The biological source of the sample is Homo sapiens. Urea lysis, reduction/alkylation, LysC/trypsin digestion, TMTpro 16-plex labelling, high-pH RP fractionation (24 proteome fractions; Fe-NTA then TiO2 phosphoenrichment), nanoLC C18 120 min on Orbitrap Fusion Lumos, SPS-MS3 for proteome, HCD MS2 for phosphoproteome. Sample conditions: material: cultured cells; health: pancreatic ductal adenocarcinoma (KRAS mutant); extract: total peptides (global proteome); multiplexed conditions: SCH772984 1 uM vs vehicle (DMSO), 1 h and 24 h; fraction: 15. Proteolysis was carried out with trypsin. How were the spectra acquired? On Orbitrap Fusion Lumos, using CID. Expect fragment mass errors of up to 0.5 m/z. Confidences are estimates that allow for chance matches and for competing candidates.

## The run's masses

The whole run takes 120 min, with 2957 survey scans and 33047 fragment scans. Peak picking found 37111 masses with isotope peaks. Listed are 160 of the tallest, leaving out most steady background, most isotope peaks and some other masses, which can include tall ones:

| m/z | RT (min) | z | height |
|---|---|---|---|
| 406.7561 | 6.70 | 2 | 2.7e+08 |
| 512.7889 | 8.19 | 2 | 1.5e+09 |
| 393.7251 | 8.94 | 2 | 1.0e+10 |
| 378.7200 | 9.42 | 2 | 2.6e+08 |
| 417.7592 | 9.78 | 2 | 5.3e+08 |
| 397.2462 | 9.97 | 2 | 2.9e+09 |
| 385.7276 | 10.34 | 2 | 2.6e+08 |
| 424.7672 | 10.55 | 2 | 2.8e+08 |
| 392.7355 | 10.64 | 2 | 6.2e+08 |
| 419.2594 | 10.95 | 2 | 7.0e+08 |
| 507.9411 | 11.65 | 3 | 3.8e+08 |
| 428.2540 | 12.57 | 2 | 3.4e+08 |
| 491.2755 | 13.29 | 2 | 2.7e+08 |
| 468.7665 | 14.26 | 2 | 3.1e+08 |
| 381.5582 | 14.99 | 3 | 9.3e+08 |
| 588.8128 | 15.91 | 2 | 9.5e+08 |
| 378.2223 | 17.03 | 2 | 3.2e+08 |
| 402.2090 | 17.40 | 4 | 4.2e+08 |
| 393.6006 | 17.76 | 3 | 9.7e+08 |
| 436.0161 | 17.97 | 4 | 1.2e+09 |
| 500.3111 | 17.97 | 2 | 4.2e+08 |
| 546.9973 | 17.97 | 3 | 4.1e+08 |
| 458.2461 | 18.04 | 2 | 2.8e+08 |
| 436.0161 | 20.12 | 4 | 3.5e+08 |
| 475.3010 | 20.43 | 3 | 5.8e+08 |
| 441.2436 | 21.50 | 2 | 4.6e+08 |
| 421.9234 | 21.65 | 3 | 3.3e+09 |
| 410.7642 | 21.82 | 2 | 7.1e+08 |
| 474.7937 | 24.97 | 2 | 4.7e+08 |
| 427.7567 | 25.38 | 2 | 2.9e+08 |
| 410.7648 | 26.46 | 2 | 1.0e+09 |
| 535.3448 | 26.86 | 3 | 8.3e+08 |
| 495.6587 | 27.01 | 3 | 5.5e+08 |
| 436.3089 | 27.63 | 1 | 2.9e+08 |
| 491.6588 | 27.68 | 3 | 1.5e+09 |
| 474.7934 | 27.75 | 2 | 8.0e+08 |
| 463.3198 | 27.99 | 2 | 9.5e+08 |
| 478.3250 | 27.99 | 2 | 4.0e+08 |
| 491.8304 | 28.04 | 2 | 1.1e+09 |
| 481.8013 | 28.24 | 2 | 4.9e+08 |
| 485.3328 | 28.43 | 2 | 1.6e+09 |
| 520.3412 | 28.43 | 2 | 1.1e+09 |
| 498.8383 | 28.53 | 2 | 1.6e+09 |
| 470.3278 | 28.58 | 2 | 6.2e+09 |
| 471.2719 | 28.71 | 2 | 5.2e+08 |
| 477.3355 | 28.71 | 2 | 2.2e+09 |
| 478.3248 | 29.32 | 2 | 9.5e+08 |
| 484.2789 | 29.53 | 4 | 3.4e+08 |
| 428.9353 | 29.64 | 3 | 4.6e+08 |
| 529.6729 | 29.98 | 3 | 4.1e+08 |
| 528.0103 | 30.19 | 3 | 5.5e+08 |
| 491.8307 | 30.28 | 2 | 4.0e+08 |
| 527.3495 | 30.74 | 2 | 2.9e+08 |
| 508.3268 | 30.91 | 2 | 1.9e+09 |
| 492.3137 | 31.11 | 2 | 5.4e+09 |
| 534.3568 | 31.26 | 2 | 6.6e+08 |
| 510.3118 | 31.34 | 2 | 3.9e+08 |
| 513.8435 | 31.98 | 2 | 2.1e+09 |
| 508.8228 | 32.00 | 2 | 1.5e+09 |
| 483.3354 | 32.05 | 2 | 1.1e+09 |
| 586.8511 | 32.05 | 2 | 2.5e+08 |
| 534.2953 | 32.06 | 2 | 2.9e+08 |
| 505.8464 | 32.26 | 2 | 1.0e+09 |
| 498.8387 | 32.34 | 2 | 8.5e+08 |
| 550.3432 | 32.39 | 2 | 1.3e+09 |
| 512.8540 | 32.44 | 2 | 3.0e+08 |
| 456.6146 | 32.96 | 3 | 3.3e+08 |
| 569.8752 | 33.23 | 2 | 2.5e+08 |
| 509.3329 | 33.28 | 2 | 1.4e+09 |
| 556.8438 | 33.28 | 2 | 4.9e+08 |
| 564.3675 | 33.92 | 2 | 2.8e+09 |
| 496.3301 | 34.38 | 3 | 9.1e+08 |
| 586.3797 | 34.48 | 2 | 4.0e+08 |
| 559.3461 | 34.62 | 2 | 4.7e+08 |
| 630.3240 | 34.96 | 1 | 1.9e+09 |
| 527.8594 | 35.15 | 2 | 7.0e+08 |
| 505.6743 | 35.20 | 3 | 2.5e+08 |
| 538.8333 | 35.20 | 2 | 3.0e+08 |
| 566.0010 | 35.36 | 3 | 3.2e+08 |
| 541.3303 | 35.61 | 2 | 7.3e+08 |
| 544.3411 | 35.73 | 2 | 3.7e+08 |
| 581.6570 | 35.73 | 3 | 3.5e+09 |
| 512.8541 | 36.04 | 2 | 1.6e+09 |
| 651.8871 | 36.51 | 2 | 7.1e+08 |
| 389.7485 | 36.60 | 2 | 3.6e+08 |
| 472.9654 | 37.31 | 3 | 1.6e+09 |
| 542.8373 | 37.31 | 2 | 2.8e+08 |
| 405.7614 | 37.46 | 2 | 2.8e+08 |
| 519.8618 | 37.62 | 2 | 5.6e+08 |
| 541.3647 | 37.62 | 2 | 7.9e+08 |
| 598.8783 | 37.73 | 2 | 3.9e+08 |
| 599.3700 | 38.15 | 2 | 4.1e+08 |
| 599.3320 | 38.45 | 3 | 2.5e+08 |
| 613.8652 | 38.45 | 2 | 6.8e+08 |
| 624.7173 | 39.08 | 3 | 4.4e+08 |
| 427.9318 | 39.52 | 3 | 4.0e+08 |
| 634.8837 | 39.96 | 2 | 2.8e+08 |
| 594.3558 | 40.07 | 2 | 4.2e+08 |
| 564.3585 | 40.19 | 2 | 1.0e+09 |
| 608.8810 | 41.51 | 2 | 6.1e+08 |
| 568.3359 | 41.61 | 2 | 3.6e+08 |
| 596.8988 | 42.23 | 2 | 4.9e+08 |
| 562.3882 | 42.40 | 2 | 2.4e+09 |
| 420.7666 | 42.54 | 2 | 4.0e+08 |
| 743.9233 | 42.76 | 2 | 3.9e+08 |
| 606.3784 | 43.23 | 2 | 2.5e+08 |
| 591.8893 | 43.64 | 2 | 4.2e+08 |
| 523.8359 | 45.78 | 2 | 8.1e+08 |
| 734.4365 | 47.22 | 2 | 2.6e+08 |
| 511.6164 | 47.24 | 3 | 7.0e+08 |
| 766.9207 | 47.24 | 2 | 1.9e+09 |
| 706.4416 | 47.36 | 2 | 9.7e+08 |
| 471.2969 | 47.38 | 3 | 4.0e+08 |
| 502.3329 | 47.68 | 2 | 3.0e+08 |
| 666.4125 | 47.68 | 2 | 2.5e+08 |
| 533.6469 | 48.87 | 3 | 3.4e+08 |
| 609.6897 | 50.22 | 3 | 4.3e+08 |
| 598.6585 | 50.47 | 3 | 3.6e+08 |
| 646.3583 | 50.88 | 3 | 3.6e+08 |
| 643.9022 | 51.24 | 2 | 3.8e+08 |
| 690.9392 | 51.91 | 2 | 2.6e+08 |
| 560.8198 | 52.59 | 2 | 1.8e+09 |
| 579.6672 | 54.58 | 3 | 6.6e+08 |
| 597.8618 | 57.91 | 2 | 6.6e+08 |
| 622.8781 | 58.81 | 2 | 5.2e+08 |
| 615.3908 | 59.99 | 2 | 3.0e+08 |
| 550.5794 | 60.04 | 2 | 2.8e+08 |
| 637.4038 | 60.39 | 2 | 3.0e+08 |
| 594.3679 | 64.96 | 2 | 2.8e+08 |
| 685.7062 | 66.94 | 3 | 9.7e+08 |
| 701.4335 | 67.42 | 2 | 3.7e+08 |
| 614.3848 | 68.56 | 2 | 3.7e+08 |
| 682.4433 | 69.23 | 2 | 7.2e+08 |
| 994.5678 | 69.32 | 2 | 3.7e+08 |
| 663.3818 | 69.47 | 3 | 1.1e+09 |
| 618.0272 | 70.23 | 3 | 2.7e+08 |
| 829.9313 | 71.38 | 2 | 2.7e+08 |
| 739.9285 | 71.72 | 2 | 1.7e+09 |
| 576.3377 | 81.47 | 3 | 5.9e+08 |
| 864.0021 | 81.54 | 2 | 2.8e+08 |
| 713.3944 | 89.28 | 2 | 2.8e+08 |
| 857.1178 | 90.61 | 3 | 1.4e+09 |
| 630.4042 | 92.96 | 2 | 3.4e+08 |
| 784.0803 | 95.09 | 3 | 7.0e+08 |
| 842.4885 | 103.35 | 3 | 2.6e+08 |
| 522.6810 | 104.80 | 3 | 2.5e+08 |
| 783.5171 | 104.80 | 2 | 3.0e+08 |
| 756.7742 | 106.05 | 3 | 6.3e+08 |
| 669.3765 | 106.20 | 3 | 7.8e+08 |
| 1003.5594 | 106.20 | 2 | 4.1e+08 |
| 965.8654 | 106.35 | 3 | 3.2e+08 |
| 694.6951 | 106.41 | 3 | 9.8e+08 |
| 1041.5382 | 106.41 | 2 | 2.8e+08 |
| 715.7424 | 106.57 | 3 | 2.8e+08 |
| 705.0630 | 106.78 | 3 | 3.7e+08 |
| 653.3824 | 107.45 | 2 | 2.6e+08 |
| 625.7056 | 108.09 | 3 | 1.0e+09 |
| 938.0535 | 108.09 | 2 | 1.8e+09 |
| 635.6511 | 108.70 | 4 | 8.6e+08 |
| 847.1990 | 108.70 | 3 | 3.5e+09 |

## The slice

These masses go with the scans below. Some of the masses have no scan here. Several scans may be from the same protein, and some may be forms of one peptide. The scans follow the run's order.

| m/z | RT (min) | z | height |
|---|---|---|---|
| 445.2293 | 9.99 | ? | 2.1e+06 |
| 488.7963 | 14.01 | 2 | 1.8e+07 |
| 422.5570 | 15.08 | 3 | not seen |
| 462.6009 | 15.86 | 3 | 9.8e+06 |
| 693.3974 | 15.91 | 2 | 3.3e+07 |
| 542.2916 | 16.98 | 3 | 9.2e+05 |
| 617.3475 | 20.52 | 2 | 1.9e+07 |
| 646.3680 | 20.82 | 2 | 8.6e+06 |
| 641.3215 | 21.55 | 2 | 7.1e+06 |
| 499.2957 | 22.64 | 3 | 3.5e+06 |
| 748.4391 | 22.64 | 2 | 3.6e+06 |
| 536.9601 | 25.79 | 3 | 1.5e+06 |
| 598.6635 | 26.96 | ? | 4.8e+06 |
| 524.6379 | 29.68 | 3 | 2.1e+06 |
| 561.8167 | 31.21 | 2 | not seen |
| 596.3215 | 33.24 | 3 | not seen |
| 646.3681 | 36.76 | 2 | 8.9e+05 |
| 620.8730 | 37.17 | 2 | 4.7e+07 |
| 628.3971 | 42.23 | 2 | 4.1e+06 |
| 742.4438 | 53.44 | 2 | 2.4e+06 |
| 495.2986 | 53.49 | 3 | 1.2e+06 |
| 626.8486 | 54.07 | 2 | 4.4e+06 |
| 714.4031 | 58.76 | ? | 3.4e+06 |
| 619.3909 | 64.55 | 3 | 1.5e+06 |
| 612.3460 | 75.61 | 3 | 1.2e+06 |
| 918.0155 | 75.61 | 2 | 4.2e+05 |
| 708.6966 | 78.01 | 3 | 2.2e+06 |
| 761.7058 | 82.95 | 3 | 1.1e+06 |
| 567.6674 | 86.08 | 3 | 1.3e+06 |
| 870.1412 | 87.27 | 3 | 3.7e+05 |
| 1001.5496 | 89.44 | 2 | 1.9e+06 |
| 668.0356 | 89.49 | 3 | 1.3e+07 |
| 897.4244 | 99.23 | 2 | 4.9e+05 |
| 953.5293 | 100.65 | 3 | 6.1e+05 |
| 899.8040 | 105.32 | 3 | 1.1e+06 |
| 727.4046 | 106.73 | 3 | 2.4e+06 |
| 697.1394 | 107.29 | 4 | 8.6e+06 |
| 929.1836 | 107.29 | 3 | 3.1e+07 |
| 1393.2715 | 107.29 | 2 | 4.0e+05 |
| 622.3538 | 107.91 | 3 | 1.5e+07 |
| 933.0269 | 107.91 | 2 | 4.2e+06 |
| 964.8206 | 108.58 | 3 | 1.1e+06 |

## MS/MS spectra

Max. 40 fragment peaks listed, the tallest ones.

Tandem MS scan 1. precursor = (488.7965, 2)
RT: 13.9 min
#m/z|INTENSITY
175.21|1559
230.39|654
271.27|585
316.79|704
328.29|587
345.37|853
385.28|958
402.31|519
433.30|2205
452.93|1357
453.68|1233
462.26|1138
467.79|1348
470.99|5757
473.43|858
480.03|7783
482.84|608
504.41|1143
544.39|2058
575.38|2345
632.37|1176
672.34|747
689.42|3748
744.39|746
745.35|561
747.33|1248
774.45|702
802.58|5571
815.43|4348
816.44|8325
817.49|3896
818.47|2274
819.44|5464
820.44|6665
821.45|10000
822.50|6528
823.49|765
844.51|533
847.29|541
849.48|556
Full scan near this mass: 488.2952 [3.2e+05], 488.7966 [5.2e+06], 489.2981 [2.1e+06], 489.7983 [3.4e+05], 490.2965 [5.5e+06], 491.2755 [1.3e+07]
Assignments: 175.21: y1 +R, 345.37: y3 +GL, 402.31: y4 +G, 473.43: y5 +A, 544.39: y6 +A, 433.30: b1 +[+304.2071]-Q, 504.41: b2 +A, 575.38: b3 +A, 632.37: b4 +G, 689.42: b5 +G, 802.58: b6 +L, 271.27: y2-NH3, 328.29: y3-NH3, 385.28: y4-NH3, 672.34: b5-NH3, 774.45: a6, 480.03: p-H2O 2+
Rank 1: [+304.2071]-QAAGGLR [99%]

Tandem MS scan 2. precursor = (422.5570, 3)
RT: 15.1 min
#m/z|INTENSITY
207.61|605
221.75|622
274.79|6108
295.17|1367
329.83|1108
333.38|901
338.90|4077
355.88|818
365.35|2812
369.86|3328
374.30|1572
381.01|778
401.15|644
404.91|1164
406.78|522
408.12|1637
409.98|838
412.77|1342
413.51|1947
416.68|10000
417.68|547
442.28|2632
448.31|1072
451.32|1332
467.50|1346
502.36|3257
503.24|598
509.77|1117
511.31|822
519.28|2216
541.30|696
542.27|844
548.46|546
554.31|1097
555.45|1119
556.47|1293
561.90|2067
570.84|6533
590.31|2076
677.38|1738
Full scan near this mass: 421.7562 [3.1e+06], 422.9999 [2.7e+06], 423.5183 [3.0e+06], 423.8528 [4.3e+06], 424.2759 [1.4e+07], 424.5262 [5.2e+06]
Assignments: 333.38: y3 +ASR, 448.31: y4 +D, 519.28: y5 +A, 590.31: y6 +A, 677.38: y7 +S, 412.77: y8 2+ +F, 442.28: b1 +[+304.2071]-H, 221.75: b1 2+, 295.17: b2 2+ +F, 374.30: b4 2+ +SA, 409.98: b5 2+ +A, 467.50: b6 2+ +D, 365.35: b4-H2O 2+, 338.90: b3 2+ or y7 2+, 416.68: p-H2O 3+
Rank 1: [+304.2071]-HFSAADASR [99%]

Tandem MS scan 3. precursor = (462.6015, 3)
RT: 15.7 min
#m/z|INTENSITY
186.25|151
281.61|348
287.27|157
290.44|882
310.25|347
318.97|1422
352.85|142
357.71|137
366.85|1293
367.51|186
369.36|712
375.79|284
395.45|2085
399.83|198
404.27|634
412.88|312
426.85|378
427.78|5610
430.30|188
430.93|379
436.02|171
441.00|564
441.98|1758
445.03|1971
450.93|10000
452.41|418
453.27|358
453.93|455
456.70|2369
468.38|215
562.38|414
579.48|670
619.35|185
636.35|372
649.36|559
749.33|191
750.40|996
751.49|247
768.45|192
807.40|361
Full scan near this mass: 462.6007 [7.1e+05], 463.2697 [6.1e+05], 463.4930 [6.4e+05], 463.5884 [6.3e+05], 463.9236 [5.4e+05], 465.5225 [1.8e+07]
Assignments: 450.93: y1 +K[+304.2071], 579.48: y2 +Q, 290.44: y2 2+, 636.35: y3 +G, 318.97: y3 2+, 369.36: y4 2+ +T, 412.88: y5 2+ +S, 649.36: b3 +[+304.2071]-EQS, 750.40: b4 +T, 375.79: b4 2+, 807.40: b5 +G, 366.85: b4-H2O 2+, 395.45: b5-H2O 2+, 456.70: p-H2O 3+, 751.49: b4 13C
Rank 1: [+304.2071]-EQSTGQK[+304.2071] [95%]

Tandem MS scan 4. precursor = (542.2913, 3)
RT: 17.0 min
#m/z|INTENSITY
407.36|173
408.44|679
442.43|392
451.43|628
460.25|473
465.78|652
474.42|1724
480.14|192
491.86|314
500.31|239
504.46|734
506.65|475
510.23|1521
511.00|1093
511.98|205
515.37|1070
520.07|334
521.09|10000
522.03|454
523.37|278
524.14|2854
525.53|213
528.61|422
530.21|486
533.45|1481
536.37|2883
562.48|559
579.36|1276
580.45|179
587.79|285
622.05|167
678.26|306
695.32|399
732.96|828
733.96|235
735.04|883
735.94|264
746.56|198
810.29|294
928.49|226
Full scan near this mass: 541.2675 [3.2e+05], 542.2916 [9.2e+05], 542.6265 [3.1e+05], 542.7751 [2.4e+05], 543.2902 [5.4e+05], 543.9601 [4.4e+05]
Assignments: 451.43: y1 +K[+304.2071], 579.36: y2 +Q, 408.44: y4 2+ +HV, 530.21: y6 2+ +ED, 695.32: b3 +[+304.2071]-M[+15.9949]NE, 810.29: b4 +D, 474.42: b5 2+ +H, 524.14: b6 2+ +V, 521.09: y6-H2O 2+, 536.37: p-H2O 3+, 580.45: y2 13C
Rank 1: [+304.2071]-M[+15.9949]NEDHVQK[+304.2071] [99%]

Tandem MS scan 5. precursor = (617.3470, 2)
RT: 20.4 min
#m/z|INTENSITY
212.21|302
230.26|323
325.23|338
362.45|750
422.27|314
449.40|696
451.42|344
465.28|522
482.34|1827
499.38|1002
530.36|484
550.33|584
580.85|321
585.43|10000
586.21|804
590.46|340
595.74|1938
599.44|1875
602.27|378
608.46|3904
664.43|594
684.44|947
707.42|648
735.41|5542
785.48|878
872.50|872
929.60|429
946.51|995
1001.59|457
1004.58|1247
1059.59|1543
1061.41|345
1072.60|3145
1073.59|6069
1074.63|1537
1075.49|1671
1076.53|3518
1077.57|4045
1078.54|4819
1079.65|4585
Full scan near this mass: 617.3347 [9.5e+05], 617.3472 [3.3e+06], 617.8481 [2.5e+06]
Assignments: 499.38: y4, 684.44: y7 +GGA, 785.48: y8 +T, 872.50: y9 +S, 362.45: b1 +[+304.2071]-G, 449.40: b2 +S, 550.33: b3 +T, 664.43: b5 +GG, 735.41: b6 +A, 946.51: b8 +PN, 1059.59: b9 +L, 482.34: y4-NH3, 590.46: b4-NH3, 929.60: b8-NH3, 707.42: a6, 608.46: p-H2O 2+
Rank 1: [+304.2071]-GSTGGAPNLR [99%]

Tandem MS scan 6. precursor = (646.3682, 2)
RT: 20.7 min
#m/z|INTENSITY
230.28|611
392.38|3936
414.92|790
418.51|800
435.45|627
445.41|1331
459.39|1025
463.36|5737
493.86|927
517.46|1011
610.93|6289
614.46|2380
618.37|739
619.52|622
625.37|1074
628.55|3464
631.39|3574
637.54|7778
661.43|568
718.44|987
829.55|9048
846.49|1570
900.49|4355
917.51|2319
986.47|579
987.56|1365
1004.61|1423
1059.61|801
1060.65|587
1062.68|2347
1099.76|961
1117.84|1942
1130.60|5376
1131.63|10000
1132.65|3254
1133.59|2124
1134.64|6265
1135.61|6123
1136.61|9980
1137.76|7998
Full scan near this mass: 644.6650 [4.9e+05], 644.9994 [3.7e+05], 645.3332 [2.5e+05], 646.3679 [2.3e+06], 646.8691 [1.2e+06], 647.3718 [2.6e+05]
Assignments: 661.43: y6, 829.55: y8 +PA, 900.49: y9 +A, 392.38: b1 +[+304.2071]-S, 463.36: b2 +A, 631.39: b4 +PA, 718.44: b5 +S, 846.49: b6 +Q, 917.51: b7 +A, 1004.61: b8 +S, 1117.84: b9 +L, 445.41: b2-H2O, 986.47: b8-H2O, 987.56: b8-NH3, 1099.76: b9-H2O, 435.45: a2, 637.54: p-H2O 2+
Rank 1: [+304.2071]-SAPASQASLR [99%]

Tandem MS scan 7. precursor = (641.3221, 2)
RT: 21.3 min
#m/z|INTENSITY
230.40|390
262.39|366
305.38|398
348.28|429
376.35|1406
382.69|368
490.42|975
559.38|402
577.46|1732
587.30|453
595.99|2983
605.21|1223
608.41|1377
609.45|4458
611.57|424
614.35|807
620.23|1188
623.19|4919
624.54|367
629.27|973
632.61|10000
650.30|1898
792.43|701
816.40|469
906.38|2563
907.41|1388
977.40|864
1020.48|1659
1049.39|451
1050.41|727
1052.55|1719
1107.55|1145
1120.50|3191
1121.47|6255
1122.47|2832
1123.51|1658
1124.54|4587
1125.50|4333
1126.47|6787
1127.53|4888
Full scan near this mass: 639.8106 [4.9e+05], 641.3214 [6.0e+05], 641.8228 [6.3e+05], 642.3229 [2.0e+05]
Assignments: 792.43: y6, 906.38: y7 +N, 376.35: b1 +[+304.2071]-A, 490.42: b2 +N, 650.30: b3 +C[+57.0215], 1020.48: b6 +PC[+57.0215]I, 1107.55: b7 +S, 614.35: y5-H2O, 348.28: a1, 632.61: p-H2O 2+
Rank 1: [+304.2071]-ANC[+57.0215]PC[+57.0215]ISR [99%]

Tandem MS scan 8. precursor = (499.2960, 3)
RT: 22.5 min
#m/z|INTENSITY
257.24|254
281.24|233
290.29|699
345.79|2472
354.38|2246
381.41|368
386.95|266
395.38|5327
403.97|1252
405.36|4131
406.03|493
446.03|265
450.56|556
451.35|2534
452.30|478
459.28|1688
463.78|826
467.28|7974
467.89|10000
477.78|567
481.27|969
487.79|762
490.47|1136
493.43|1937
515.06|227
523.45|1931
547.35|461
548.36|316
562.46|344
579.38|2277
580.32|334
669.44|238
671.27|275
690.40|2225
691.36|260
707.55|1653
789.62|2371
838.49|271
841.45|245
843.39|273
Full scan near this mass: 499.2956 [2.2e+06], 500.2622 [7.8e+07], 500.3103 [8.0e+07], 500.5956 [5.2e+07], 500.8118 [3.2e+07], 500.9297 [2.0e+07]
Assignments: 451.35: y1 +K[+304.2071], 579.38: y2 +Q, 290.29: y2 2+, 707.55: y3 +Q, 354.38: y3 2+, 403.97: y4 2+ +V, 467.89: y5 2+ +Q, 690.40: b3 +[+304.2071]-EQQ, 395.38: b4 2+ +V, 459.28: b5 2+ +Q, 523.45: b6 2+ +Q, 493.43: p-H2O 3+, 452.30: y1 13C, 580.32: y2 13C, 691.36: b3 13C
Rank 1: [+304.2071]-EQQVQQK[+304.2071] [99%]

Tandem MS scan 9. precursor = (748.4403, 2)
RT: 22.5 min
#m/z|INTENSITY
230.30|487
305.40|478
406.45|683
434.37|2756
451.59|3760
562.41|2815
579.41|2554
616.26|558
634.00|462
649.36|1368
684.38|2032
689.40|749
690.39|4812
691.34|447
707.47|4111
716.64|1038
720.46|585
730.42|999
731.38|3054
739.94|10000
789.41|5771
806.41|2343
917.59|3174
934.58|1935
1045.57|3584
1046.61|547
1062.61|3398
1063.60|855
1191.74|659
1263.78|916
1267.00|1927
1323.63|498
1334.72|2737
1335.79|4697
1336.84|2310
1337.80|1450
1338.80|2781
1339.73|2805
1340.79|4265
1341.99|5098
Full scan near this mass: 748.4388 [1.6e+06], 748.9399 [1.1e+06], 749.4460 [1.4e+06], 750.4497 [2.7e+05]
The same neutral mass as scan 8, at another charge and at about the same time. Shared peaks include scan 8's b3, y2 and y3.
Assignments: 579.41: y2 +QK[+304.2071], 707.47: y3 +Q, 806.41: y4 +V, 934.58: y5 +Q, 1062.61: y6 +Q, 434.37: b1 +[+304.2071]-E, 690.39: b3 +QQ, 789.41: b4 +V, 917.59: b5 +Q, 1045.57: b6 +Q, 689.40: y3-H2O, 406.45: a1, 562.41: b2 or y2-NH3, 691.34: b3 13C, 1046.61: b6 13C, 1063.60: y6 13C
Rank 1: [+304.2071]-EQQVQQK[+304.2071] [99%]

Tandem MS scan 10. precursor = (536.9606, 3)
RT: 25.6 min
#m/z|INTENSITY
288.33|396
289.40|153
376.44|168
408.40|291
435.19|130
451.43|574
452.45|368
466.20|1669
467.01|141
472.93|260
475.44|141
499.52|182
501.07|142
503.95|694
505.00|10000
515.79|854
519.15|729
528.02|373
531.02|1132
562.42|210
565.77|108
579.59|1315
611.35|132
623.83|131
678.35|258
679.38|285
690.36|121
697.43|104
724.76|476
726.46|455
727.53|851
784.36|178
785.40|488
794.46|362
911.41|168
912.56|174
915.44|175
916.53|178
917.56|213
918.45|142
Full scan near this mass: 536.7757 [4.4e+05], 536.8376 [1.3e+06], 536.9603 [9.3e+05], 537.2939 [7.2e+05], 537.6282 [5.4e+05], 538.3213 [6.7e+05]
Against scan 4, the neutral mass is about 15.99 Da lighter. Recurring here: scan 4's y1 and y2. Moved by the same mass, divided by the ion's charge: that scan's b3 to 679.38, b4 to 794.46, b6 2+ to 515.79.
Assignments: 451.43: y1 +K[+304.2071], 579.59: y2 +Q, 679.38: b3 +[+304.2071]-MNE, 794.46: b4 +D, 515.79: b6 2+ +HV, 562.42: y2-NH3, 466.20: b5 2+ or y5 2+
Rank 1: [+304.2071]-MNEDHVQK[+304.2071] [99%]

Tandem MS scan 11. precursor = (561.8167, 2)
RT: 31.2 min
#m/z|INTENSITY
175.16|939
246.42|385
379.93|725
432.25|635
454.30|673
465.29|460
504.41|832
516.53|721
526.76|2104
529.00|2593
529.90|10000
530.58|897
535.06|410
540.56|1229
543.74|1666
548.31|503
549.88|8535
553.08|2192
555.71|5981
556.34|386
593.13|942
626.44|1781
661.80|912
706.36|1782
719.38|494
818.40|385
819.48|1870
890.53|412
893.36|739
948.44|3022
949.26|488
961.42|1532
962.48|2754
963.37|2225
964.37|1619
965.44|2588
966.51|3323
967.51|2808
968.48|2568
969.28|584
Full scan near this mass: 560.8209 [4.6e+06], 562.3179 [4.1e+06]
Assignments: 175.16: y1 +R, 432.25: y4 +AGE, 465.29: b1 +[+304.2071]-C[+57.0215], 819.48: b5, 948.44: b6 +E, 553.08: p-H2O 2+, 949.26: b6 13C
Rank 1: [+304.2071]-C[+57.0215]LIAGER [90%]

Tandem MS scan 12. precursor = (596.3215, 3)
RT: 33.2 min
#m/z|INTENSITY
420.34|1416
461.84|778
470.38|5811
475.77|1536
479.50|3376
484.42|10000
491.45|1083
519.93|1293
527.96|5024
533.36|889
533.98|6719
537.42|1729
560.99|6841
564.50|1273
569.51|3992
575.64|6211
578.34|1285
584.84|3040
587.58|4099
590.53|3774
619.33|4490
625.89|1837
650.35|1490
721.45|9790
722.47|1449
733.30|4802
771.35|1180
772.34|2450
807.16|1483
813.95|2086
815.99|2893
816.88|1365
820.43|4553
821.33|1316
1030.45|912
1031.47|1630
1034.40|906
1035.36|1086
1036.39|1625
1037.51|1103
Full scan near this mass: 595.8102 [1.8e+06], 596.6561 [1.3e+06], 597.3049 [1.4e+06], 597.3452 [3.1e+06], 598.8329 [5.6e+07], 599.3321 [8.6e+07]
Assignments: 650.35: y5, 721.45: y6 +A, 820.43: y7 +V, 479.50: y8 2+ +H, 527.96: y9 2+ +P, 584.84: y10 2+ +N, 619.33: b3 +[+304.2071]-QAD, 733.30: b4 +N, 484.42: b6 2+ +PH, 533.98: b7 2+ +V, 569.51: b8 2+ +A, 625.89: b9 2+ +L, 771.35: b11 2+ +YQ, 807.16: b12 2+ +A, 590.53: p-H2O 3+, 722.47: y6 13C, 821.33: y7 13C
Rank 1: [+304.2071]-QADNPHVALYQAR [99%]

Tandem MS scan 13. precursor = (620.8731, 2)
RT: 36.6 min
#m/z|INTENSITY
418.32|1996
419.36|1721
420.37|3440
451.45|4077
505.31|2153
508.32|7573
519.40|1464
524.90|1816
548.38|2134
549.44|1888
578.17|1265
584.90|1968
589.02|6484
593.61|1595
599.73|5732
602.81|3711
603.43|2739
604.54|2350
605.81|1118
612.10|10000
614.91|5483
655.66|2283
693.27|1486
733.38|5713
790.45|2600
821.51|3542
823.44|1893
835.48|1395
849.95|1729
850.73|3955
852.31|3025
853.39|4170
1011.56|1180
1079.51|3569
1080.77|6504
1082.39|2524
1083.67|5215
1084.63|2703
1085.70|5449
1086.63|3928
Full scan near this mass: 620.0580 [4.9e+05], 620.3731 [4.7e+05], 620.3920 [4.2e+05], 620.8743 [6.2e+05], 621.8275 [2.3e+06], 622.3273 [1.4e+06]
Assignments: -
Rank 1: none found

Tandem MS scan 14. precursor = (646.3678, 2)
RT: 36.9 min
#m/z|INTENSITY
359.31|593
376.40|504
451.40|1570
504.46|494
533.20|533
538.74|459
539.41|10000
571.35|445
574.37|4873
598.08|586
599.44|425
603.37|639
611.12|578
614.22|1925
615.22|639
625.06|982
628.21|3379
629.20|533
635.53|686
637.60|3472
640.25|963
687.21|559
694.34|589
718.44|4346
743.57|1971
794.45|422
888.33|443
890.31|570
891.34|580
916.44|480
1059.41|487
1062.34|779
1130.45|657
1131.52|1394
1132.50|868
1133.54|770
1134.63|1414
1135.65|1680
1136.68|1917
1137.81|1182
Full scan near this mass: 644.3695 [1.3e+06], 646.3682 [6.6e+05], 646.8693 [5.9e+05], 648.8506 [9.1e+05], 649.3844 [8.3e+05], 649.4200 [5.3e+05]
Assignments: 574.37: y5, 916.44: y8 +QVD, 376.40: b1 +[+304.2071]-A, 504.46: b2 +Q, 603.37: b3 +V, 718.44: b4 +D, 637.60: p-H2O 2+
Rank 1: [+304.2071]-AQVDQLTGR [95%]

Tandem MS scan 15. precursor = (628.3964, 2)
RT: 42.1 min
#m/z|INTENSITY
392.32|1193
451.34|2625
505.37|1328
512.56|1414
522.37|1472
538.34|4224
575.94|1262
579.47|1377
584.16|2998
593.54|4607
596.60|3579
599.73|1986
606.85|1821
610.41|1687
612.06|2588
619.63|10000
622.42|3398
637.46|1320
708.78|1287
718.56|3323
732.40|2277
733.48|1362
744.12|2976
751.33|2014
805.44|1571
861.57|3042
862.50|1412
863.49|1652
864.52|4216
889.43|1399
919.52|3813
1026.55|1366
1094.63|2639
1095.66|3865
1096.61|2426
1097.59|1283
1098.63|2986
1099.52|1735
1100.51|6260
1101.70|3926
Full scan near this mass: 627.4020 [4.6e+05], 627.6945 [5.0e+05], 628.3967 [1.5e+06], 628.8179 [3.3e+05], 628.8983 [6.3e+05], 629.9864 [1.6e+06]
Assignments: 451.34: y1 +K[+304.2071], 522.37: y2 +A, 593.54: y3 +A, 864.52: y6 +AIS, 392.32: b1 +[+304.2071]-S, 805.44: b6, 505.37: y2-NH3, 619.63: p-H2O 2+
Rank 1: [+304.2071]-SAISAAK[+304.2071] [90%]

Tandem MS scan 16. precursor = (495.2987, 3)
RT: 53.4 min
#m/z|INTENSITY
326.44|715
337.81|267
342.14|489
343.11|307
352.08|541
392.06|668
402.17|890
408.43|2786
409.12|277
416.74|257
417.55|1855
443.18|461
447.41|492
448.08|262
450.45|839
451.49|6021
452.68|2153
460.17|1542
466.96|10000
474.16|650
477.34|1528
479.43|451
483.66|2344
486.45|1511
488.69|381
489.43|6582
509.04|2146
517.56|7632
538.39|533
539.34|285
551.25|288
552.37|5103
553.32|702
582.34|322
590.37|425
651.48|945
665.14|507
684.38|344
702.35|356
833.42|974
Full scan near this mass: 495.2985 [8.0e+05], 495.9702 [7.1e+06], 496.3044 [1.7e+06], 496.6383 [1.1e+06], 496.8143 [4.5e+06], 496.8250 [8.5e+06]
Assignments: 451.49: y1 +K[+304.2071], 552.37: y2 +T, 651.48: y3 +V, 392.06: y4 2+ +M, 483.66: y6 2+ +PS, 702.35: b4, 833.42: b5 +M, 417.55: b5 2+, 466.96: b6 2+ +V, 517.56: b7 2+ +T, 684.38: b4-H2O, 408.43: b5-H2O 2+, 489.43: p-H2O 3+, 452.68: y1 13C, 553.32: y2 13C
Rank 1: [+304.2071]-VNPSMVTK[+304.2071] [98%]

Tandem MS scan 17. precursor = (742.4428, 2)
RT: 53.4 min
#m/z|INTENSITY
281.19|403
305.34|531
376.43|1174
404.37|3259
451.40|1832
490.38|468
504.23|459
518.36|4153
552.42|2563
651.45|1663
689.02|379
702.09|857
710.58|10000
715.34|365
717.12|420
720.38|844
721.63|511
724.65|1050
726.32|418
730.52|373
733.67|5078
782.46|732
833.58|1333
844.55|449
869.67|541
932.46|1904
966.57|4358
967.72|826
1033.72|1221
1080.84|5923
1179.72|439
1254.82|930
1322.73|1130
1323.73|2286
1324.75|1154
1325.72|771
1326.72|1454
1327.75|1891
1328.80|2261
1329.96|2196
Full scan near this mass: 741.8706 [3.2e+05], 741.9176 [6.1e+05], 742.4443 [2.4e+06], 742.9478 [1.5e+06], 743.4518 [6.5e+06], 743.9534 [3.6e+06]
The same neutral mass as scan 16, at another charge and at about the same time. Recurring here: that scan's b5, y1, y2 and y3.
Assignments: 451.40: y1 +K[+304.2071], 552.42: y2 +T, 651.45: y3 +V, 782.46: y4 +M, 869.67: y5 +S, 966.57: y6 +P, 1080.84: y7 +N, 404.37: b1 +[+304.2071]-V, 518.36: b2 +N, 833.58: b5 +PSM, 932.46: b6 +V, 1033.72: b7 +T, 376.43: a1, 490.38: a2, 733.67: p-H2O 2+, 967.72: y6 13C
Rank 1: [+304.2071]-VNPSMVTK[+304.2071] [99%]

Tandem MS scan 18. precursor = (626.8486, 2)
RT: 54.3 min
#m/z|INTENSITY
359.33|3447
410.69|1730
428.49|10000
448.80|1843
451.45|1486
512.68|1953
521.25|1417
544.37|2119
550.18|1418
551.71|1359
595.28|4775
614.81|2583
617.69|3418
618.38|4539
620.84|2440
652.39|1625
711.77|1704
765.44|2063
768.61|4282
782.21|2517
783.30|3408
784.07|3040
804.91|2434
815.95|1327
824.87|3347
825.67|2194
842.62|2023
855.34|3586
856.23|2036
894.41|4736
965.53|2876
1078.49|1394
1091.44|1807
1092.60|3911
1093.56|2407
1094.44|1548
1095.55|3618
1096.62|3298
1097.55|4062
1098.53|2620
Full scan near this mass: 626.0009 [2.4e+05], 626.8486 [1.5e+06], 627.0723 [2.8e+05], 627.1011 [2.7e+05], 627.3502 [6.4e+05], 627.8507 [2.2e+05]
Assignments: 359.33: y3 +AIR, 521.25: b2 +[+304.2071]-SE, 652.39: b3 +M, 765.44: b4 +I, 894.41: b5 +E, 965.53: b6 +A, 1078.49: b7 +I, 617.69: p-H2O 2+
Rank 1: [+304.2071]-SEMIEAIR [99%]

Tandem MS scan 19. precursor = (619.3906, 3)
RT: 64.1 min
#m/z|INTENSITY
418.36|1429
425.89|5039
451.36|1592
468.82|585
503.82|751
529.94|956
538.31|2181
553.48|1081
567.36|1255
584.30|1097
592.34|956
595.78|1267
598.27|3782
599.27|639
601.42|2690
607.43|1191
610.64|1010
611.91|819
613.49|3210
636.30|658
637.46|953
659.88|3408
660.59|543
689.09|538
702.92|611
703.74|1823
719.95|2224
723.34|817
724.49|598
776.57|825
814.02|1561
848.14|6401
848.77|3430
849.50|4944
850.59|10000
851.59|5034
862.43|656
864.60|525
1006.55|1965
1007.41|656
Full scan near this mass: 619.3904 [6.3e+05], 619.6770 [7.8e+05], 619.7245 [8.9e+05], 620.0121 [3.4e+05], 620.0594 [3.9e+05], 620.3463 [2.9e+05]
Assignments: 451.36: y1 +K[+304.2071], 538.31: y2 +S, 723.34: y4 +GQ, 1006.55: y6 +PW, 503.82: y6 2+, 719.95: y7 2+ +K[+304.2071], 418.36: b1 +[+304.2071]-L, 850.59: b2 +K[+304.2071], 425.89: b2 2+, 567.36: b4 2+ +PW, 595.78: b5 2+ +G, 659.88: b6 2+ +Q, 703.74: b7 2+ +S, 613.49: p-H2O 3+, 851.59: b2 13C, 1007.41: y6 13C
Rank 1: [+304.2071]-LK[+304.2071]PWGQSK[+304.2071] [99%]

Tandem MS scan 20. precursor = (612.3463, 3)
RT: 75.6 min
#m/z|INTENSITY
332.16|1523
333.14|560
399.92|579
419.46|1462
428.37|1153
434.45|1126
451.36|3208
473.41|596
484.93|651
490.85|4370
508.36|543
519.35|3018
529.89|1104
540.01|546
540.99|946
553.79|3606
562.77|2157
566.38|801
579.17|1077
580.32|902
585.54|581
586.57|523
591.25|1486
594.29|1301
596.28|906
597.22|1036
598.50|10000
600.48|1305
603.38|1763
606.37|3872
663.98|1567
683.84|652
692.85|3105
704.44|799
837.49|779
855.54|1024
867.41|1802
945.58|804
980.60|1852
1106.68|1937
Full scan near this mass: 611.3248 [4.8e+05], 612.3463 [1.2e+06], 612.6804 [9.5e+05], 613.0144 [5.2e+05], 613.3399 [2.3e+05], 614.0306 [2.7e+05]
Assignments: 451.36: y1 +K[+304.2071], 598.50: y2 +M[+15.9949], 399.92: y4 2+ +SI, 855.54: y5 +G, 428.37: y5 2+, 484.93: y6 2+ +I, 566.38: y7 2+ +Y, 591.25: b4, 704.44: b5 +I, 867.41: b6 +Y, 434.45: b6 2+, 980.60: b7 +I, 490.85: b7 2+, 519.35: b8 2+ +G, 562.77: b9 2+ +S, 692.85: b11 2+ +IM[+15.9949], 837.49: y5-H2O, 1106.68: b9-H2O, 553.79: b9-H2O 2+, 683.84: b11-H2O 2+, 606.37: p-H2O 3+
Rank 1: [+304.2071]-GDGGIYIGSIM[+15.9949]K[+304.2071] [99%]

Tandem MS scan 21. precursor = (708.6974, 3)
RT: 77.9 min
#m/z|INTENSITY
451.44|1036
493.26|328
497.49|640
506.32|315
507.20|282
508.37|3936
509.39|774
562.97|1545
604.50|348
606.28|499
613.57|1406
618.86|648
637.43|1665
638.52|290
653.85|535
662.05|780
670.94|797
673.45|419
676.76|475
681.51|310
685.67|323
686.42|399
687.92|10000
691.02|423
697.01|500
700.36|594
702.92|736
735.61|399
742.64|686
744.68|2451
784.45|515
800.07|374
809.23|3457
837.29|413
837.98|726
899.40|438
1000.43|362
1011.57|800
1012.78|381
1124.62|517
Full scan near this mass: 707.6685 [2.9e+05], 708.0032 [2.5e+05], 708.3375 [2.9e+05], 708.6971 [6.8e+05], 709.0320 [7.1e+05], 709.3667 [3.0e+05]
Assignments: 451.44: y1 +K[+304.2071], 508.37: y2 +G, 637.43: y3 +E, 784.45: y4 +F, 1011.57: b7, 506.32: b7 2+, 1124.62: b8 +L, 562.97: b8 2+, 613.57: b9 2+ +T, 670.94: b10 2+ +D, 744.68: b11 2+ +F, 809.23: b12 2+ +E, 493.26: a2, 509.39: y2 13C, 638.52: y3 13C
Rank 1: [+304.2071]-ESC[+57.0215]GSSVLTDFEGK[+304.2071] [99%]

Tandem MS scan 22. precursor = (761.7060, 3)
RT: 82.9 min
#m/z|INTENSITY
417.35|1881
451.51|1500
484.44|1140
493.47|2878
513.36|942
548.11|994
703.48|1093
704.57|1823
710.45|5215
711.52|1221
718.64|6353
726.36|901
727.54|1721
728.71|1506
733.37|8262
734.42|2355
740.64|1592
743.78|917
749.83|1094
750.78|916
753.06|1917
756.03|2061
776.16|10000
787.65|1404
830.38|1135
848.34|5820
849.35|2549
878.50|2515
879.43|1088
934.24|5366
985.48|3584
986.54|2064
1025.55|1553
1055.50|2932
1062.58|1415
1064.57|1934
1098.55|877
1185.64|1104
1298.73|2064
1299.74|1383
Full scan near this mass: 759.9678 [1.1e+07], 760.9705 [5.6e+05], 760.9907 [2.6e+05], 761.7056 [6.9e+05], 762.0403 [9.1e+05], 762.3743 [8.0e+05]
Assignments: 417.35: y3 +LER, 733.37: y7, 848.34: y8 +N[+0.9840], 985.48: y9 +H, 493.47: y9 2+, 1098.55: y10 +I, 703.48: y12 2+ +FC[+57.0215], 787.65: y14 2+ +PA, 710.45: b3 +[+304.2071]-ELY, 878.50: b5 +PA, 1025.55: b6 +F, 513.36: b6 2+, 1185.64: b7 +C[+57.0215], 1298.73: b8 +I, 718.64: b9 2+ +H, 776.16: b10 2+ +N[+0.9840], 934.24: b14 2+, 1055.50: b16 2+ +LE, 830.38: y8-H2O, 484.44: y9-H2O 2+, 756.03: p-H2O 3+, 711.52: b3 13C, 734.42: y7 13C, 849.35: y8 13C, 879.43: b5 13C, 986.54: y9 13C, 1299.74: b8 13C
Rank 1: [+304.2071]-ELYPAFC[+57.0215]IHN[+0.9840]GGSDLER [98%]

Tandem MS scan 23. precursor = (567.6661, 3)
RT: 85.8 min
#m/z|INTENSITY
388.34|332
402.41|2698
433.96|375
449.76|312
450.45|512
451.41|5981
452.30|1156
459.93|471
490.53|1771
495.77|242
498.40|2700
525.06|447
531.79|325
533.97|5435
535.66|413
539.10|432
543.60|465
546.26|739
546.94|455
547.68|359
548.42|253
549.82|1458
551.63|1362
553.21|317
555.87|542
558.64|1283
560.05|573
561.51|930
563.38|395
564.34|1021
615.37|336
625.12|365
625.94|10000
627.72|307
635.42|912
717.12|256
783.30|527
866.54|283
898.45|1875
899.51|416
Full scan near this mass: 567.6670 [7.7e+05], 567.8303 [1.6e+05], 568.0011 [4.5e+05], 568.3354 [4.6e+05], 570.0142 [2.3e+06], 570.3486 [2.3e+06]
Assignments: 451.41: y1 +K[+304.2071], 564.34: y2 +L, 635.42: y3 +A, 402.41: y5 2+ +PA, 459.93: y6 2+ +D, 615.37: b2 +[+304.2071]-FY, 898.45: b5 +PAD, 449.76: b5 2+, 498.40: b6 2+ +P, 533.97: b7 2+ +A, 899.51: b5 13C
Rank 1: [+304.2071]-FYPADPAALK[+304.2071] [99%]

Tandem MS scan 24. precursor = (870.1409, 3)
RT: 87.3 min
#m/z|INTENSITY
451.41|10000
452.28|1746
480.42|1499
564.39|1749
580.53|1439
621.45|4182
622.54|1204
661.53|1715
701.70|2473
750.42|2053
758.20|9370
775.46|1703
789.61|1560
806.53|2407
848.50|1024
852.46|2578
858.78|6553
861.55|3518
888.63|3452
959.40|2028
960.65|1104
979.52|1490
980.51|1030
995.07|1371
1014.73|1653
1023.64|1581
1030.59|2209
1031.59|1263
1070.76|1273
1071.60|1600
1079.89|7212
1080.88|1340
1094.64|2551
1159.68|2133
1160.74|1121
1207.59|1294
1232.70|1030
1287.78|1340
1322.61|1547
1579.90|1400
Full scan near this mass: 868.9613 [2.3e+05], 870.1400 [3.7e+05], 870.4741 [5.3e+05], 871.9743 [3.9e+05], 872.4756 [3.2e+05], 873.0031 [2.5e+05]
Assignments: 451.41: y1 +K[+304.2071], 564.39: y2 +L, 621.45: y3 +G, 750.42: y4 +E, 979.52: y6 +ND, 1094.64: y7 +D, 1207.59: y8 +L, 661.53: y9 2+ +N, 775.46: b5, 888.63: b6 +I, 480.42: b7 2+ +A, 1030.59: b8 +A, 1159.68: b9 +E, 580.53: b9 2+, 1287.78: b10 +Q, 701.70: b11 2+ +N, 758.20: b12 2+ +L, 1079.89: b18 2+, 848.50: y5-NH3, 806.53: b13-H2O 2+, 1070.76: b18-H2O 2+, 452.28: y1 13C, 622.54: y3 13C, 980.51: y6 13C, 1031.59: b8 13C, 1160.74: b9 13C
Rank 1: [+304.2071]-ALASQIAAEQNLDNDEGLK[+304.2071] [99%]

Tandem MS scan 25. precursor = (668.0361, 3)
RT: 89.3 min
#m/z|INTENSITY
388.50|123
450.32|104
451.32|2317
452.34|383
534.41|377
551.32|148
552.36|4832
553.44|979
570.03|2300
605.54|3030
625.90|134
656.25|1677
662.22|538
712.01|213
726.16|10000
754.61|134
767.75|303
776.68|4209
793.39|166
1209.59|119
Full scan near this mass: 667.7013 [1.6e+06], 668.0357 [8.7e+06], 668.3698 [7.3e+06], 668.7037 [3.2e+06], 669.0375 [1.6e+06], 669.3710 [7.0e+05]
Assignments: 451.32: y1 +K[+304.2071], 552.36: y2 +T, 570.03: b8 2+, 1209.59: b9 +A, 605.54: b9 2+, 726.16: b11 2+ +QI, 776.68: b12 2+ +T, 452.34: y1 13C, 553.44: y2 13C
Rank 1: [+304.2071]-SWTAADMAAQITK[+304.2071] [90%]

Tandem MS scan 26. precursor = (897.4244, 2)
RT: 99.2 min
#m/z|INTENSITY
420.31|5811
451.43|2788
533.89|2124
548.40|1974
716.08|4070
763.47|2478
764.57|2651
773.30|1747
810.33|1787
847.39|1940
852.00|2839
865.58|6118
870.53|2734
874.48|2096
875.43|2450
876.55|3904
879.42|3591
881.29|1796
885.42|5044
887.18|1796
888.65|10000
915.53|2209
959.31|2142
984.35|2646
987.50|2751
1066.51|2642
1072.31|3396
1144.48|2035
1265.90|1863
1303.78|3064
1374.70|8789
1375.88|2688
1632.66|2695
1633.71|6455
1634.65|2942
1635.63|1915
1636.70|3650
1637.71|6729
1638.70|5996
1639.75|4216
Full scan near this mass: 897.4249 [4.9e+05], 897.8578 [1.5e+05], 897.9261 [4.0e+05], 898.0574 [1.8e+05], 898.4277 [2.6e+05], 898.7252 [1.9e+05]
Assignments: 810.33: y6, 1072.31: y8 +YV, 1303.78: y10 +AC[+57.0215], 1374.70: y11 +A, 420.31: b1 +[+304.2071]-D, 885.42: b5, 984.35: b6 +V, 1144.48: b7 +C[+57.0215], 888.65: p-H2O 2+, 1375.88: y11 13C
Rank 1: [+304.2071]-DAAC[+57.0215]YVC[+57.0215]WAFAR [99%]

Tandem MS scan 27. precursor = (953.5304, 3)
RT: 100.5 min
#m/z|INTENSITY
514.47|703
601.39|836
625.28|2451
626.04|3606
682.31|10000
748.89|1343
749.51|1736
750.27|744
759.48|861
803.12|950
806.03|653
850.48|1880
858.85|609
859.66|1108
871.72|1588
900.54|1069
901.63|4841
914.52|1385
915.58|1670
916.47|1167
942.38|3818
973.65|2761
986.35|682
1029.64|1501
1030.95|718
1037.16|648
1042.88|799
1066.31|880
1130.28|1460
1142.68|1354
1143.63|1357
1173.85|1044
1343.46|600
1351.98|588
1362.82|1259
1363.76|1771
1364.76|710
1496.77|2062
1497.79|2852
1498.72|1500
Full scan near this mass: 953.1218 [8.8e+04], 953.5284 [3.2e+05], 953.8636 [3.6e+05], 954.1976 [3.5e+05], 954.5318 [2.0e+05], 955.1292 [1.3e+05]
Assignments: 514.47: y4, 601.39: y5 +S, 914.52: y8 +NAQ, 1029.64: y9 +D, 1142.68: y10 +L, 1496.77: y14, 748.89: y14 2+, 625.28: b9 2+, 1362.82: b10 +L, 682.31: b10 2+, 858.85: b14 2+, 915.58: b15 2+ +L, 850.48: b14-NH3 2+ or b14-H2O 2+
Rank 1: [+304.2071]-GRPYTLSVALPGSILDNAQSPELR [90%]

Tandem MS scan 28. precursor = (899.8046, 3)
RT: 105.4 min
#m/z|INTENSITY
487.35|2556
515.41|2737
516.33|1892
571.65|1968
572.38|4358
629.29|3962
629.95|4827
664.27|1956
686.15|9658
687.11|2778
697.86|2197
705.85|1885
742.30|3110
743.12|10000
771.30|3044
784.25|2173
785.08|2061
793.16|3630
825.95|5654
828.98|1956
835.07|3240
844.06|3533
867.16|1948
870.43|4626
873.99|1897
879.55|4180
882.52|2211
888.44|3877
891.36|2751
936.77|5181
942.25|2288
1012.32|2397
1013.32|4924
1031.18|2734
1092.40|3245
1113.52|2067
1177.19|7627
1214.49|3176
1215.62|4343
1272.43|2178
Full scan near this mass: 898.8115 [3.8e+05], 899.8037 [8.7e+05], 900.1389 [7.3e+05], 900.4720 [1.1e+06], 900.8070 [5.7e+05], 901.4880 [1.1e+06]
Assignments: 825.95: y7, 1214.49: y11, 664.27: y12 2+ +L, 515.41: b7 2+, 571.65: b8 2+ +I, 629.29: b9 2+ +D, 742.30: b11 2+ +IL, 793.16: b12 2+ +T, 936.77: b15 2+ +TAD, 784.25: b12-NH3 2+ or b12-H2O 2+, 835.07: b5 or y15 2+, 1012.32: y9 or b7-NH3
Rank 1: [+304.2071]-QGTFPHGIDILTTADYFAVGNR [90%]

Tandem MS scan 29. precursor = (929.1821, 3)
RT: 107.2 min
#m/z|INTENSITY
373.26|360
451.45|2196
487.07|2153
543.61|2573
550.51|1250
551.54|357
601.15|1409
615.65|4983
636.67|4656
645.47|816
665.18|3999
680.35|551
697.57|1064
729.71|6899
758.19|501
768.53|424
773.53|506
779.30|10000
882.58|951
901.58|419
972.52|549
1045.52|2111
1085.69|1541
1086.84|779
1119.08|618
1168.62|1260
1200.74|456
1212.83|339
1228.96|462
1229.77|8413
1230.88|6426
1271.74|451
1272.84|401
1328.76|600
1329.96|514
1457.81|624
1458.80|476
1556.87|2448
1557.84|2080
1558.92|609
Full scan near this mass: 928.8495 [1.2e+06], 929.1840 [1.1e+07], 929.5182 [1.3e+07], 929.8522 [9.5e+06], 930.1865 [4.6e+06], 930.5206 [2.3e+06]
Assignments: 550.51: y2 +VK[+304.2071], 697.57: y3 +F, 768.53: y4 +A, 882.58: y5 +N, 1045.52: y6 +Y, 1229.77: y8 +PS, 615.65: y8 2+, 758.19: y11 2+ +GEV, 645.47: b3 +[+304.2071]-NII, 773.53: b4 +Q, 901.58: b5 +Q, 972.52: b6 +A, 487.07: b6 2+, 1085.69: b7 +I, 543.61: b7 2+, 1200.74: b8 +D, 601.15: b8 2+, 1271.74: b9 +A, 636.67: b9 2+, 665.18: b10 2+ +G, 1556.87: b12 +EV, 779.30: b12 2+, 680.35: y3-NH3, 451.45: y1 or b5 2+, 729.71: y10 2+ or b11 2+, 551.54: y2 13C, 1086.84: b7 13C, 1230.88: y8 13C, 1272.84: b9 13C, 1557.84: b12 13C
Rank 1: [+304.2071]-NIIQQAIDAGEVPSYNAFVK[+304.2071] [99%]

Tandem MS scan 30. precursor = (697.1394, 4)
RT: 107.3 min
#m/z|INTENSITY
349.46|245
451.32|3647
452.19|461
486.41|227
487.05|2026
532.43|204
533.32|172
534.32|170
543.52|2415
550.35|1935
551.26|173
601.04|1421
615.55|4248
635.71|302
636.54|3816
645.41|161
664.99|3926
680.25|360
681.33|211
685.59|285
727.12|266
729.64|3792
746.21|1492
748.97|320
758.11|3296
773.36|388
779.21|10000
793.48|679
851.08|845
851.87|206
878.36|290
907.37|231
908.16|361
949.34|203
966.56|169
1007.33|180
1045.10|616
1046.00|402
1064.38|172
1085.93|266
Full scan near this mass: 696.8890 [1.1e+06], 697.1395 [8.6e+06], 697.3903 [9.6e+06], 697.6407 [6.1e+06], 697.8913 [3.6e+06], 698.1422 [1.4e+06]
The same neutral mass as scan 29, at another charge and at about the same time. Shared peaks include scan 29's b7 2+, b8 2+, b9 2+, b10 2+, b12 2+, y2, y8 2+ and y11 2+.
Assignments: 451.32: y1 +K[+304.2071], 550.35: y2 +V, 349.46: y3 2+ +F, 615.55: y8 2+, 758.11: y11 2+ +GEV, 793.48: y12 2+ +A, 851.08: y13 2+ +D, 907.37: y14 2+ +I, 645.41: b3 +[+304.2071]-NII, 773.36: b4 +Q, 487.05: b6 2+ +QA, 543.52: b7 2+ +I, 601.04: b8 2+ +D, 636.54: b9 2+ +A, 664.99: b10 2+ +G, 779.21: b12 2+ +EV, 1045.10: b17 2+, 748.97: y11-H2O 2+, 729.64: y10 2+ or b11 2+, 452.19: y1 13C, 551.26: y2 13C
Rank 1: [+304.2071]-NIIQQAIDAGEVPSYNAFVK[+304.2071] [99%]

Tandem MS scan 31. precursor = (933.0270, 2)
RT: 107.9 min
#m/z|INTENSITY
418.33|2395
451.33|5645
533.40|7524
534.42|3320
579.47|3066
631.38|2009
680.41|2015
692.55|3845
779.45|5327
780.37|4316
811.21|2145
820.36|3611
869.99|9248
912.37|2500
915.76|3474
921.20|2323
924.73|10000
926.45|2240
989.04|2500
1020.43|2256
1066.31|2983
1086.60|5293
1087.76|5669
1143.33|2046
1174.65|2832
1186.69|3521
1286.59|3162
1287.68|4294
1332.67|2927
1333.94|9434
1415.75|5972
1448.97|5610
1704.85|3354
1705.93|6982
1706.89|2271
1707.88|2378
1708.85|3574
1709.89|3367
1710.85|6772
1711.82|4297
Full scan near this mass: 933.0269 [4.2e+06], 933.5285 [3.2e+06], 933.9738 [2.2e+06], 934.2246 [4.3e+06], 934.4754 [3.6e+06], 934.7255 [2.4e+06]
Assignments: 451.33: y1 +K[+304.2071], 579.47: y2 +Q, 692.55: y3 +L, 926.45: y5 +SF, 1086.60: y6 +C[+57.0215], 1332.67: y8 +FV, 418.33: b1 +[+304.2071]-L, 533.40: b2 +D, 680.41: b3 +F, 779.45: b4 +V, 1286.59: b8, 534.42: b2 13C
Rank 1: [+304.2071]-LDFVC[+57.0215]SFLQK[+304.2071] [99%]

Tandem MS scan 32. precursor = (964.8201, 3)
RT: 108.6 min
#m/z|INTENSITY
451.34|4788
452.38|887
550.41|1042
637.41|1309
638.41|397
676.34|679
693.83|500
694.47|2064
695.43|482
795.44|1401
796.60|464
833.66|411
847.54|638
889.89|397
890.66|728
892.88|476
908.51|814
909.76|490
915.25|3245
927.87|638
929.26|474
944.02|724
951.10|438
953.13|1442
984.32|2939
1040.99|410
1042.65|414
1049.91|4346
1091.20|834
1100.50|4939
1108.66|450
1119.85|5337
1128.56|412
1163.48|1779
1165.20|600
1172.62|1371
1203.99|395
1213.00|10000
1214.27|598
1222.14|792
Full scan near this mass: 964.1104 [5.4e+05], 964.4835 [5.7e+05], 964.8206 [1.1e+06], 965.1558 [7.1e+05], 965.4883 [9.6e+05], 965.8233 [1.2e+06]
Assignments: 451.34: y1 +K[+304.2071], 550.41: y2 +V, 637.41: y3 +S, 694.47: y4 +G, 795.44: y5 +T, 908.51: y6 +L, 1108.66: y8 +SL, 1213.00: y20 2+, 892.88: b13 2+, 1049.91: b16 2+ +SLL, 1100.50: b17 2+ +T, 1128.56: b18 2+ +G, 676.34: y4-H2O, 890.66: y6-H2O, 1091.20: b17-H2O 2+, 1119.85: b18-H2O 2+, 1163.48: b19-H2O 2+ or b19-NH3 2+, 452.38: y1 13C, 638.41: y3 13C, 695.43: y4 13C, 796.60: y5 13C
Rank 1: [+304.2071]-YLDGM[+15.9949]DSDFTSMTSLLTGSVK[+304.2071] [50%] or [+304.2071]-YLDGMDSDFTSM[+15.9949]TSLLTGSVK[+304.2071] [40%]
The site of the modification is ambiguous.

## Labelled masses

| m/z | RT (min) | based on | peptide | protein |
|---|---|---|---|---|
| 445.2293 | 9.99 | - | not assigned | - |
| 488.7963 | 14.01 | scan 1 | [+304.2071]-QAAGGLR | NUMA1 (or a close relative) |
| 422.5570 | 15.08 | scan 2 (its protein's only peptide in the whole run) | [+304.2071]-HFSAADASR | UBL4A (rests on one peptide) |
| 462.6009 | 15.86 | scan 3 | [+304.2071]-EQSTGQK[+304.2071] | HYOU1 |
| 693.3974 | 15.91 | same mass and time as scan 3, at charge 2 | [+304.2071]-EQSTGQK[+304.2071] | HYOU1 |
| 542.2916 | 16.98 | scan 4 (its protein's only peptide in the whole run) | [+304.2071]-M[+15.9949]NEDHVQK[+304.2071] | RIOK3 (rests on one peptide) |
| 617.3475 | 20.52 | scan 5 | [+304.2071]-GSTGGAPNLR | DVL2 |
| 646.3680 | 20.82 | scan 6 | [+304.2071]-SAPASQASLR | NUMA1 |
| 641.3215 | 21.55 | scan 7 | [+304.2071]-ANC[+57.0215]PC[+57.0215]ISR | KDM3B |
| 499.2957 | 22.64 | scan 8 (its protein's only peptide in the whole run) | [+304.2071]-EQQVQQK[+304.2071] | SLC38A10 (rests on one peptide) |
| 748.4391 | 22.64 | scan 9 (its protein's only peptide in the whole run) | [+304.2071]-EQQVQQK[+304.2071] | SLC38A10 (rests on one peptide) |
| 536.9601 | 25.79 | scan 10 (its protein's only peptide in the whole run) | [+304.2071]-MNEDHVQK[+304.2071] | RIOK3 (rests on one peptide) |
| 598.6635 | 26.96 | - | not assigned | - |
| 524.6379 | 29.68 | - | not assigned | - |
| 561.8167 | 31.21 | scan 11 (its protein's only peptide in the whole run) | [+304.2071]-C[+57.0215]LIAGER | SLC9A1 (rests on one peptide) |
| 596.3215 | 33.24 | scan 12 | [+304.2071]-QADNPHVALYQAR | HYOU1 |
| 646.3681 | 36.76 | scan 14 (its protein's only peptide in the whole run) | [+304.2071]-AQVDQLTGR | CEP290 (rests on one peptide) |
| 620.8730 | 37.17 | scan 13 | not assigned | - |
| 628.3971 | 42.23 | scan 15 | [+304.2071]-SAISAAK[+304.2071] | NUSAP1 |
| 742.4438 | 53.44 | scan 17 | [+304.2071]-VNPSMVTK[+304.2071] | WASHC5 |
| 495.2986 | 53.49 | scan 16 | [+304.2071]-VNPSMVTK[+304.2071] | WASHC5 |
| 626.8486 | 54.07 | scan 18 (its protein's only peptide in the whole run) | [+304.2071]-SEMIEAIR | PUM3 (rests on one peptide) |
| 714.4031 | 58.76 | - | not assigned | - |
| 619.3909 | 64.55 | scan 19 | [+304.2071]-LK[+304.2071]PWGQSK[+304.2071] | NUSAP1 |
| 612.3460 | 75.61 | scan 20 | [+304.2071]-GDGGIYIGSIM[+15.9949]K[+304.2071] | DVL2 (or a close relative) |
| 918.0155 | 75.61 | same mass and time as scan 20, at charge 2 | [+304.2071]-GDGGIYIGSIM[+15.9949]K[+304.2071] | DVL2 (or a close relative) |
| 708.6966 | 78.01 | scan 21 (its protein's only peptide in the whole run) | [+304.2071]-ESC[+57.0215]GSSVLTDFEGK[+304.2071] | ZNF185 (rests on one peptide) |
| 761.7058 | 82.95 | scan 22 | [+304.2071]-ELYPAFC[+57.0215]IHN[+0.9840]GGSDLER | UBE3C |
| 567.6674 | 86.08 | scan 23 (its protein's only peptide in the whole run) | [+304.2071]-FYPADPAALK[+304.2071] | FRMD5 (rests on one peptide) |
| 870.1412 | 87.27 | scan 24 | [+304.2071]-ALASQIAAEQNLDNDEGLK[+304.2071] | PDCD6IP |
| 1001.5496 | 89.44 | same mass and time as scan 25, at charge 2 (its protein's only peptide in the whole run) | [+304.2071]-SWTAADMAAQITK[+304.2071] | HLA-A (or a close relative) (rests on one peptide) |
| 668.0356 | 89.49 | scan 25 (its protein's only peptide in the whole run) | [+304.2071]-SWTAADMAAQITK[+304.2071] | HLA-A (or a close relative) (rests on one peptide) |
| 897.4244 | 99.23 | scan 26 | [+304.2071]-DAAC[+57.0215]YVC[+57.0215]WAFAR | TBCD |
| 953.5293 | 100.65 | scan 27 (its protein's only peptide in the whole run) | [+304.2071]-GRPYTLSVALPGSILDNAQSPELR | SPOUT1 (rests on one peptide) |
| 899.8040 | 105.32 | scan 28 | [+304.2071]-QGTFPHGIDILTTADYFAVGNR | TBCD |
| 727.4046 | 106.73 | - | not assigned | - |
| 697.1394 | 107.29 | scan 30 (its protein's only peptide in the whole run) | [+304.2071]-NIIQQAIDAGEVPSYNAFVK[+304.2071] | DNAJC9 (rests on one peptide) |
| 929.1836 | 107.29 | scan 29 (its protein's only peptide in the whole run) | [+304.2071]-NIIQQAIDAGEVPSYNAFVK[+304.2071] | DNAJC9 (rests on one peptide) |
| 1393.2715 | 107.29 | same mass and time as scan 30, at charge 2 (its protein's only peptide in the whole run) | [+304.2071]-NIIQQAIDAGEVPSYNAFVK[+304.2071] | DNAJC9 (rests on one peptide) |
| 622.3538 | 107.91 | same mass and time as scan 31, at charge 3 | [+304.2071]-LDFVC[+57.0215]SFLQK[+304.2071] | NUMA1 |
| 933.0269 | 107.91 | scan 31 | [+304.2071]-LDFVC[+57.0215]SFLQK[+304.2071] | NUMA1 |
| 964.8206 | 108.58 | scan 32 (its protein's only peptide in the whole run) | [+304.2071]-YLDGM[+15.9949]DSDFTSMTSLLTGSVK[+304.2071] (site uncertain) | BET1L (rests on one peptide) |

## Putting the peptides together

- Scans 1, 6 and 31: 3 peptides of Nuclear mitotic apparatus protein 1 (NUMA1, Q14980). These scans cover residues 61-70, 1390-1396 and 1840-1849 of its 2115 residues. 1 of the peptides could also come from a close relative.
- Scans 3 and 12: 2 peptides of Hypoxia up-regulated protein 1 (HYOU1, Q9Y4L1). These scans cover residues 107-119 and 985-991 of its 999 residues.
- Scans 5 and 20: 2 peptides of Segment polarity protein dishevelled homolog DVL-2 (DVL2, O14641). These scans cover residues 290-301 and 650-659 of its 736 residues. 1 of the peptides could also come from a close relative.
- Scans 15 and 19: 2 peptides of Nucleolar and spindle-associated protein 1 (NUSAP1, Q9BXS6). These scans cover residues 273-279 and 377-384 of its 441 residues.
- Scans 26 and 28: 2 peptides of Tubulin-specific chaperone D (TBCD, Q9BTW9). These scans cover residues 465-476 and 521-542 of its 1192 residues.